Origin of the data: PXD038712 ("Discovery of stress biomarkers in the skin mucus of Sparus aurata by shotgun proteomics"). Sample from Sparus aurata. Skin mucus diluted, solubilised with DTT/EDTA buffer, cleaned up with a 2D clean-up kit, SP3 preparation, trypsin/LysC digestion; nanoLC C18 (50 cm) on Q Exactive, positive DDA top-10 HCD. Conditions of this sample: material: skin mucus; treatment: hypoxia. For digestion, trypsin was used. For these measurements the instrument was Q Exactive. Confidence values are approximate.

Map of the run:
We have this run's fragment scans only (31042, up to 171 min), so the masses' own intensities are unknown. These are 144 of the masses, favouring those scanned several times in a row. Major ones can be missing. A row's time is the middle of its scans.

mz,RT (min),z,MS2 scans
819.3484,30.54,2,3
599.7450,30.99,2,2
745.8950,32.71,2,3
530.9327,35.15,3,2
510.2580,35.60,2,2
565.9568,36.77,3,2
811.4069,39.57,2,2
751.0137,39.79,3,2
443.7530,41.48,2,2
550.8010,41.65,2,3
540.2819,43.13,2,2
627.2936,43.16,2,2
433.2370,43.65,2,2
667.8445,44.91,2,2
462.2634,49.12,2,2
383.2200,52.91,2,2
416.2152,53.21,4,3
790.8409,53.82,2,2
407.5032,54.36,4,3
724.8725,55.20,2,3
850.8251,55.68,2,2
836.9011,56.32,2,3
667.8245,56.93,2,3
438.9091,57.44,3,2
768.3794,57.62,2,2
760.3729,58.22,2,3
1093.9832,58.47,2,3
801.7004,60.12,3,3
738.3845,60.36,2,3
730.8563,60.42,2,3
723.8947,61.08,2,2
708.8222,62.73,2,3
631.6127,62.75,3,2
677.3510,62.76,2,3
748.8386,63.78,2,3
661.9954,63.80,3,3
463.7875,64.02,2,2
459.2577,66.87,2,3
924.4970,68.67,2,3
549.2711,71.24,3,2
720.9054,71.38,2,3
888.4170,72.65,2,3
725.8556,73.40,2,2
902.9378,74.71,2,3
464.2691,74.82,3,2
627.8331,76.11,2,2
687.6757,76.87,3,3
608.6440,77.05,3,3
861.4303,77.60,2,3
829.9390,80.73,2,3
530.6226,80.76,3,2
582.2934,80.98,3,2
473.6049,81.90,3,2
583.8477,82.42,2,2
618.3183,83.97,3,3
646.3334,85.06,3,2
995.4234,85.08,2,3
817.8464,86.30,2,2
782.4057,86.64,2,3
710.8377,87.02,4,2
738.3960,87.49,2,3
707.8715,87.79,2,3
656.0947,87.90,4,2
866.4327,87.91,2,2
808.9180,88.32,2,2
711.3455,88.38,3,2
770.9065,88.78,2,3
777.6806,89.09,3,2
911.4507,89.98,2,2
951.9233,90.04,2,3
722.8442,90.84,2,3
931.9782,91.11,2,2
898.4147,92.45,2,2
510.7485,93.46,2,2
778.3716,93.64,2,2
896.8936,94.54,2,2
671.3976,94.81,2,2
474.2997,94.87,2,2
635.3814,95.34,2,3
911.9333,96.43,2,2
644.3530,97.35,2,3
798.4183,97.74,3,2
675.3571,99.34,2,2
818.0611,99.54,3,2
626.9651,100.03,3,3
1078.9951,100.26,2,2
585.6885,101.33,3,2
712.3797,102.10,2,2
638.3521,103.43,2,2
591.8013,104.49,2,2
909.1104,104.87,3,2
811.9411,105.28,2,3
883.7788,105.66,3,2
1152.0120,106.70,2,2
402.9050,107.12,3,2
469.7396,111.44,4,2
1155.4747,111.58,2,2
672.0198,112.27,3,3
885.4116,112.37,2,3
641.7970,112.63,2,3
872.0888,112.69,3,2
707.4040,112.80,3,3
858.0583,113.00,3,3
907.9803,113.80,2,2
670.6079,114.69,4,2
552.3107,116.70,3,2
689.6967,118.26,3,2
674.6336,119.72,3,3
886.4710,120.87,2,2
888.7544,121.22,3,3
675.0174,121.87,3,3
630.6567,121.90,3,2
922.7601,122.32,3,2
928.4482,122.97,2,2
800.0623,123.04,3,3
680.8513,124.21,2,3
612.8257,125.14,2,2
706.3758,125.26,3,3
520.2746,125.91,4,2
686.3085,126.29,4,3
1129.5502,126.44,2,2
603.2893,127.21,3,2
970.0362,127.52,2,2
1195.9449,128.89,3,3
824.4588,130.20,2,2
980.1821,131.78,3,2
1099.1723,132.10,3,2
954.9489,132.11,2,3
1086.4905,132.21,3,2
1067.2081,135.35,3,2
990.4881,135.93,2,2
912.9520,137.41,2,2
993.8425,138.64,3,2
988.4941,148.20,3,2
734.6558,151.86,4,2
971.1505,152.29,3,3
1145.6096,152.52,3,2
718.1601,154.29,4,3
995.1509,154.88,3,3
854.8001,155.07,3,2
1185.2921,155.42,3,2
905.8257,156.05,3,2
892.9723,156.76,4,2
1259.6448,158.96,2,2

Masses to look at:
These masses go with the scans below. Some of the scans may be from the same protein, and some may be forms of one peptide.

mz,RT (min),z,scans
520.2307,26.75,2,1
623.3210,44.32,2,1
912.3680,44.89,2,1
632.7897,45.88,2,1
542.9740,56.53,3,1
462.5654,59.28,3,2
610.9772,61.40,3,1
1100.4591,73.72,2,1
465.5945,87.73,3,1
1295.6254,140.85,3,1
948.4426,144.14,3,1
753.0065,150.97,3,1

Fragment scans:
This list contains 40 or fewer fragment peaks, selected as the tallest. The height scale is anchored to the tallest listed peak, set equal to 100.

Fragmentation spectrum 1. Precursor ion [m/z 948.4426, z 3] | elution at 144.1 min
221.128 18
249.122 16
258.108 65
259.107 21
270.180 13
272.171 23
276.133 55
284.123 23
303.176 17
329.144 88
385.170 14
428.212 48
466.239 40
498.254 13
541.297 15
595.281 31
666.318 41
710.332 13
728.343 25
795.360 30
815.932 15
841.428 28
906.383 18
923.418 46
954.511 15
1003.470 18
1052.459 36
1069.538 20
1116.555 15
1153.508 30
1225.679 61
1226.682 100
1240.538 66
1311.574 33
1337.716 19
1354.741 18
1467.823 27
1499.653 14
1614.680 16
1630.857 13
Match: FQPGETLTEILDSTASTEQEAEYQR
Assignment confidence: 0.99
From: IQ motif containing GTPase activating protein 1 (IQGAP1, A0A671W1W4)
Assignments: 303.176 is y2 +QR | 466.239 is y3 +Y | 595.281 is y4 +E | 666.318 is y5 +A | 795.360 is y6 +E | 923.418 is y7 +Q | 1052.459 is y8 +E | 1153.508 is y9 +T | 1240.538 is y10 +S | 1311.574 is y11 +A | 1499.653 is y13 +ST | 1614.680 is y14 +D | 276.133 is b2 +FQ | 1003.470 is b9 | 1116.555 is b10 +I | 259.107 is b2-NH3 | 258.108 is int. EQ | 284.123 is int. PGE | 329.144 is int. QEA | 385.170 is int. PGET | 498.254 is int. PGETL

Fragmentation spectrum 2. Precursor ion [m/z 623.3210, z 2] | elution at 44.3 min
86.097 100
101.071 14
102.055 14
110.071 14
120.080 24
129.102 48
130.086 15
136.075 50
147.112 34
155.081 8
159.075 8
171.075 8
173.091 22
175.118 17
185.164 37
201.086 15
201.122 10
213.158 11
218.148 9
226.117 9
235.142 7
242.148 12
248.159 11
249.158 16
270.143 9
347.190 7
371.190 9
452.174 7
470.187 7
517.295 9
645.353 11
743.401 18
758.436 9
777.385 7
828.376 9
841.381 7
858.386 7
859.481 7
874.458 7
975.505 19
Match: EAADTLQAVEAK
Assignment confidence: 0.99
From: Exportin-T (XPOT, A0A671WN03)
Assignments: 147.112 is y1 +K | 218.148 is y2 +A | 347.190 is y3 +E | 517.295 is y5 +AV | 645.353 is y6 +Q | 758.436 is y7 +L | 859.481 is y8 +T | 201.086 is b2 +EA | 129.102 is y1-H2O | 130.086 is y1-NH3 | 201.122 is y2-NH3 | 470.187 is b5-H2O | 102.055 is a1 | 173.091 is a2 | 242.148 is int. LQ | 371.190 is int. AVEA | 86.097 is L/I immonium | 101.071 is Q immonium

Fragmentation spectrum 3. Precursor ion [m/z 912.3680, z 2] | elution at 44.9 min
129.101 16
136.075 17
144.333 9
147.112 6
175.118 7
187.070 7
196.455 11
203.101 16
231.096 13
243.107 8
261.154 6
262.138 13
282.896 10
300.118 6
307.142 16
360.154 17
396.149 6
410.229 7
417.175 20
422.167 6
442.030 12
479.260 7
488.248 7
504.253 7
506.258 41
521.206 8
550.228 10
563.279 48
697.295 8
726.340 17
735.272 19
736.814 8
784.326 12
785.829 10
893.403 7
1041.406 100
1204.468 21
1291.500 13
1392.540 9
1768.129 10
Match: TEGGSTSYPC[+57.0215]SFQDC[+57.0215]K
Assignment confidence: 0.99
From: Zinc finger, AN1-type domain 1 (ZFAND1, A0A671VU06)
Assignments: 147.112 is y1 +K | 307.142 is y2 +C[+57.0215] | 422.167 is y3 +D | 550.228 is y4 +Q | 697.295 is y5 +F | 784.326 is y6 +S | 1041.406 is y8 +PC[+57.0215] | 521.206 is y8(2+) | 1204.468 is y9 +Y | 1291.500 is y10 +S | 1392.540 is y11 +T | 231.096 is b2 +TE | 129.101 is y1-H2O | 203.101 is a2 | 187.070 is int. EG | 735.272 is int. PC[+57.0215]SFQD | 136.075 is Y immonium

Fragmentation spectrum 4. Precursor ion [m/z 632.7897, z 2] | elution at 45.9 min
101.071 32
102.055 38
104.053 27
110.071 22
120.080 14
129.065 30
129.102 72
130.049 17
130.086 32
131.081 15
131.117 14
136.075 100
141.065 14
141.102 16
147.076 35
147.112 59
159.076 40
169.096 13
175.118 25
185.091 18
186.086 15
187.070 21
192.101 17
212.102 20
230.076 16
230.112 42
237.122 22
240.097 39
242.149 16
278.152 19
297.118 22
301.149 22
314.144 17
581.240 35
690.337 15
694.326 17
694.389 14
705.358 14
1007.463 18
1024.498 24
Match: EQGQQIGDMMK
Assignment confidence: 0.99
From: Nucleoporin 88 (NUP88, A0A671XLS3)
Assignments: 147.112 is y1 +K | 278.152 is y2 +M | 581.240 is y5 +GDM | 694.326 is y6 +I | 1007.463 is y9 +GQQ | 129.102 is y1-H2O | 130.086 is y1-NH3 | 240.097 is b2-H2O | 297.118 is b3-H2O | 102.055 is a1 | 230.112 is a2 | 314.144 is int. QGQ | 101.071 is Q immonium | 104.053 is M immonium

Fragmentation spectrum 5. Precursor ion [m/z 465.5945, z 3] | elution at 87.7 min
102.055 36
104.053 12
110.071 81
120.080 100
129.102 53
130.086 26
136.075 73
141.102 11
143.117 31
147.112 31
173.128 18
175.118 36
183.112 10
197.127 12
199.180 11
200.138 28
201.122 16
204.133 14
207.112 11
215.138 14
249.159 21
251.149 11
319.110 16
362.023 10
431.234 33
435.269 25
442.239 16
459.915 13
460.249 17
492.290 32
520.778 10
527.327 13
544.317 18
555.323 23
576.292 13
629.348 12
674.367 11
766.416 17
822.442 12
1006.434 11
Match: RLDGLPNHGIFR
Assignment confidence: 0.99
From: Nucleoporin 88 (NUP88, A0A671XLS3)
Assignments: 175.118 is y1 +R | 435.269 is y3 +IF | 492.290 is y4 +G | 629.348 is y5 +H | 442.239 is b4 | 555.323 is b5 +L | 766.416 is b7 +PN | 527.327 is a5 | 459.915 is prec-NH3(3+) | 110.071 is H immonium | 120.080 is F immonium | 460.249 is prec-NH3(3+)+i

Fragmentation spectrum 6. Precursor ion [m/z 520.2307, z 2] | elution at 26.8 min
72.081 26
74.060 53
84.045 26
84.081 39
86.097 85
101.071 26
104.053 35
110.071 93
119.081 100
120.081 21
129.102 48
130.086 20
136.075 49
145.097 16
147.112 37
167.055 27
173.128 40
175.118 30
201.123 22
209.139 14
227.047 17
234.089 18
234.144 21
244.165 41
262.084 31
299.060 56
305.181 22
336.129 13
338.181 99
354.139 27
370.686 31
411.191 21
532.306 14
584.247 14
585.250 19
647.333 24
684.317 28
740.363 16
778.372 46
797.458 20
Match: TC[+57.0215]MDNLASK
Assignment confidence: 0.99
From: IQ motif containing GTPase activating protein 1 (IQGAP1, A0A671W1W4)
Assignments: 147.112 is y1 +K | 234.144 is y2 +S | 305.181 is y3 +A | 532.306 is y5 +NL | 647.333 is y6 +D | 778.372 is y7 +M | 262.084 is b2 +TC[+57.0215] | 129.102 is y1-H2O | 130.086 is y1-NH3 | 201.123 is y4-NH3(2+) | 74.060 is a1 | 234.089 is a2 | 84.081 is K-NH3 immonium | 86.097 is L/I immonium | 104.053 is M immonium

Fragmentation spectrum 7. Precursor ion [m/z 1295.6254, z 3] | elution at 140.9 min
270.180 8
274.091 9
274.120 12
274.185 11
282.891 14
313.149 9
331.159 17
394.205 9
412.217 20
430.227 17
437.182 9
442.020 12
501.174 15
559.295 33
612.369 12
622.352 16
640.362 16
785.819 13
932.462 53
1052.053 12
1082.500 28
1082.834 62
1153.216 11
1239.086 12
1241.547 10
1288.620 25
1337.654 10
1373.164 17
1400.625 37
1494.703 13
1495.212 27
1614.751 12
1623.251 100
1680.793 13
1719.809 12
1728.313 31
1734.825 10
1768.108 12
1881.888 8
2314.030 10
Match: VTTGAPIPC[+57.0215]GADAVVQVEDTELLRESEDGTEELEVR
Assignment confidence: 0.60
Could also be: anything else (prob. 0.40)
From: Gephyrin (GPHN, A0A671UCW3), if the peptide is right
Assignments: 274.185 is y2 +VR | 932.462 is y8 | 1337.654 is y23(2+) | 1373.164 is y24(2+) +A | 1494.703 is y27(2+) +GAD | 1623.251 is y29(2+) +PC[+57.0215] | 1728.313 is y31(2+) +PI | 430.227 is b5 | 640.362 is b7 +PI | 1719.809 is y31-NH3(2+) | 412.217 is b5-H2O | 622.352 is b7-H2O | 612.369 is a7 | 270.180 is int. AVV | 331.159 is int. TTGA | 501.174 is int. PC[+57.0215]GAD | 1495.212 is y27(2+)+i

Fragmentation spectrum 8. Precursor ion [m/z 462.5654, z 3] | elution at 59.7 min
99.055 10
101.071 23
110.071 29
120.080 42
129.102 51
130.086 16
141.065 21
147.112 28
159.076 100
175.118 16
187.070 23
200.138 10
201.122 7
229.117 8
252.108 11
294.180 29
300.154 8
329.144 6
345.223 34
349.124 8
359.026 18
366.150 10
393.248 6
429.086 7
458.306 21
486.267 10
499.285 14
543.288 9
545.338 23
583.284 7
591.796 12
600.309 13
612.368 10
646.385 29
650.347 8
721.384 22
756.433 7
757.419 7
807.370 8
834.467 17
Match: DANGGHLAEQVFK
Assignment confidence: 0.99
From: Profilin (LOC115578193, A0A671WUP5)
Assignments: 147.112 is y1 +K | 294.180 is y2 +F | 393.248 is y3 +V | 650.347 is y5 +EQ | 721.384 is y6 +A | 834.467 is y7 +L | 486.267 is y8(2+) +H | 543.288 is y10(2+) +GG | 600.309 is y11(2+) +N | 187.070 is b2 +DA | 129.102 is y1-H2O | 130.086 is y1-NH3 | 591.796 is y11-NH3(2+) | 159.076 is a2 | 252.108 is int. GGH | 329.144 is int. AEQ | 366.150 is int. NGGH | 101.071 is Q immonium | 110.071 is H immonium | 120.080 is F immonium

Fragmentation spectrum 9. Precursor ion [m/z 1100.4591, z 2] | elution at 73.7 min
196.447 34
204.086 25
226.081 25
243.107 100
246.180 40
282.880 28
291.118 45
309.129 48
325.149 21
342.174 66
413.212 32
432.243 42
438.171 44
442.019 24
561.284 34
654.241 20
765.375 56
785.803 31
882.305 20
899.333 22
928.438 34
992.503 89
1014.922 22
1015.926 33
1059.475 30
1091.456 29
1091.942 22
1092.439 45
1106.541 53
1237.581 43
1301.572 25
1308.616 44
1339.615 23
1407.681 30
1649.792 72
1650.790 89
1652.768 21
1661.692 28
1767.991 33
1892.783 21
Match: GNHETDNMNQMYGFEGEVK
Assignment confidence: 0.99
From: Serine/threonine-protein phosphatase (PPP5C, A0A671WSR5)
Assignments: 246.180 is y2 +VK | 432.243 is y4 +GE | 561.284 is y5 +E | 765.375 is y7 +GF | 928.438 is y8 +Y | 1059.475 is y9 +M | 1301.572 is y11 +NQ | 1661.692 is y14 +DNM | 1014.922 is y17(2+) +HET | 309.129 is b3 +GNH | 438.171 is b4 +E | 654.241 is b6 +TD | 899.333 is b8 +NM | 291.118 is b3-H2O | 882.305 is b8-NH3 | 1091.456 is prec-H2O(2+) | 1091.942 is prec-NH3(2+) | 1092.439 is prec-NH3(2+)+i

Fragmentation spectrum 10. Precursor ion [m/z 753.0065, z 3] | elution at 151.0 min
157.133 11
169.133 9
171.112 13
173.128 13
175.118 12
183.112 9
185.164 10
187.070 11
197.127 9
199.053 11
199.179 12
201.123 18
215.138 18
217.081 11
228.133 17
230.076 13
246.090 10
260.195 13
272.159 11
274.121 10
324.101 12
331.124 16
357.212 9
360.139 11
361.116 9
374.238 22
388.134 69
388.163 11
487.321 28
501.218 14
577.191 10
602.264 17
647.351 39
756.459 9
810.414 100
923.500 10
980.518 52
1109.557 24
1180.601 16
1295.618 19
Match: C[+39.9949]MLLTDNMDAEGIYC[+57.0215]LNLK
Assignment confidence: 0.70
Could also be: anything else (prob. 0.30)
From: Profilin (LOC115578193, A0A671WUP5), if the peptide is right
Assignments: 260.195 is y2 +LK | 374.238 is y3 +N | 487.321 is y4 +L | 647.351 is y5 +C[+57.0215] | 810.414 is y6 +Y | 923.500 is y7 +I | 980.518 is y8 +G | 1109.557 is y9 +E | 1180.601 is y10 +A | 1295.618 is y11 +D | 388.134 is b3 +C[+39.9949]ML | 501.218 is b4 +L | 602.264 is b5 +T | 357.212 is y3-NH3 | 360.139 is a3 | 171.112 is int. GI | 187.070 is int. DA | 197.127 is int. LT-H2O | 215.138 is int. LT | 217.081 is int. TD | 228.133 is int. LN | 230.076 is int. DN | 246.090 is int. NM | 274.121 is int. C[+57.0215]L | 324.101 is int. YC[+57.0215] | 331.124 is int. TDN | 361.116 is int. DNM | 388.163 is int. C[+57.0215]LN

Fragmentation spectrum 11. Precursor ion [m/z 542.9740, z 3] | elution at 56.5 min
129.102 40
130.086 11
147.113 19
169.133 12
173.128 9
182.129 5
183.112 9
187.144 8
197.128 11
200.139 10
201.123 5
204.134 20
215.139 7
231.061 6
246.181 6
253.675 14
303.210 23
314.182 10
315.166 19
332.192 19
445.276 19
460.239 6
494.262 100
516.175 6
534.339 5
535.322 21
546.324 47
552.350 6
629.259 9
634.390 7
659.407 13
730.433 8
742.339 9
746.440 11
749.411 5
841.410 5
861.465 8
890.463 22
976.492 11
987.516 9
Match: QVKPVVDDSLTLQGK
Assignment confidence: 0.99
From: IQ motif containing GTPase activating protein 1 (IQGAP1, A0A671W1W4)
Assignments: 147.113 is y1 +K | 204.134 is y2 +G | 332.192 is y3 +Q | 445.276 is y4 +L | 546.324 is y5 +T | 659.407 is y6 +L | 746.440 is y7 +S | 861.465 is y8 +D | 976.492 is y9 +D | 552.350 is b5 | 129.102 is y1-H2O | 130.086 is y1-NH3 | 314.182 is y3-H2O | 315.166 is y3-NH3 | 534.339 is b5-H2O | 535.322 is b5-NH3 | 634.390 is b6-NH3 | 749.411 is b7-NH3 | 200.139 is a2 | 173.128 is int. SL-CO | 183.112 is int. SL-H2O | 187.144 is int. LT-CO | 201.123 is int. SL | 215.139 is int. LT | 231.061 is int. DD
Likely interfering peptide: VPC[+57.0215]EEILVK, charge 2, m/z 543.80; its peaks: 197.128 is b2 | 246.181 is y2 | 730.433 is y6 | 841.410 is b7 | 890.463 is y7 | 987.516 is y8

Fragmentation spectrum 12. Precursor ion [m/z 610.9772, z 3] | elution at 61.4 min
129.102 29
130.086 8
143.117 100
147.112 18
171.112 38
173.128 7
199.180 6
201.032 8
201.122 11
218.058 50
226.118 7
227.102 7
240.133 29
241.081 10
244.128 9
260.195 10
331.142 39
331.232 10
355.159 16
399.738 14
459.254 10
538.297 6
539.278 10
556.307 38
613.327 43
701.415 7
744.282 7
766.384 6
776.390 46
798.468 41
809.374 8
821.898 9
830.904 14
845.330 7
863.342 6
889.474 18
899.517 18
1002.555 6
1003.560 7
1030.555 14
Match: AVEEEDKMTPEQLAIK
Assignment confidence: 0.99
From: 26S proteasome non-ATPase regulatory subunit 14 (PSMD14, A0A671XQ07)
Assignments: 147.112 is y1 +K | 260.195 is y2 +I | 331.232 is y3 +A | 701.415 is y6 +EQL | 798.468 is y7 +P | 399.738 is y7(2+) | 899.517 is y8 +T | 1030.555 is y9 +M | 766.384 is y13(2+) | 830.904 is y14(2+) +E | 171.112 is b2 +AV | 129.102 is y1-H2O | 130.086 is y1-NH3 | 821.898 is y14-H2O(2+) | 143.117 is a2 | 227.102 is int. PE | 244.128 is int. DK | 355.159 is int. PEQ | 539.278 is int. PEQLA

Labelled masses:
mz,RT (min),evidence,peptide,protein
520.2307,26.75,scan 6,TC[+57.0215]MDNLASK,IQGAP1
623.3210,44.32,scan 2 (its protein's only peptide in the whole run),EAADTLQAVEAK,XPOT (rests on one peptide)
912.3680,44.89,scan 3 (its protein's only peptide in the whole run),TEGGSTSYPC[+57.0215]SFQDC[+57.0215]K,ZFAND1 (rests on one peptide)
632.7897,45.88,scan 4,EQGQQIGDMMK,NUP88
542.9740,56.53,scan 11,QVKPVVDDSLTLQGK,IQGAP1
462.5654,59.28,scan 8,DANGGHLAEQVFK,Profilin (A0A671WUP5)
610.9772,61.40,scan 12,AVEEEDKMTPEQLAIK,PSMD14
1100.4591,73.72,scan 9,GNHETDNMNQMYGFEGEVK,PPP5C
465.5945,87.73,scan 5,RLDGLPNHGIFR,NUP88
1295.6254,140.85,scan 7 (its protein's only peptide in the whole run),VTTGAPIPC[+57.0215]GADAVVQVEDTELLRESEDGTEELEVR (uncertain),"GPHN, if the peptide is right (rests on one peptide)"
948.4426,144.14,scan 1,FQPGETLTEILDSTASTEQEAEYQR,IQGAP1
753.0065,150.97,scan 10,C[+39.9949]MLLTDNMDAEGIYC[+57.0215]LNLK (uncertain),"Profilin (A0A671WUP5), if the peptide is right"

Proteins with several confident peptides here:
- Scans 1, 6 and 11: 3 peptides of IQ motif containing GTPase activating protein 1 (IQGAP1, A0A671W1W4). These scans cover residues 1395-1419, 1437-1451 and 1529-1537 of its 1653 residues.
- Scans 4 and 5: 2 peptides of Nucleoporin 88 (NUP88, A0A671XLS3). These scans cover residues 9-20 and 697-707 of its 718 residues.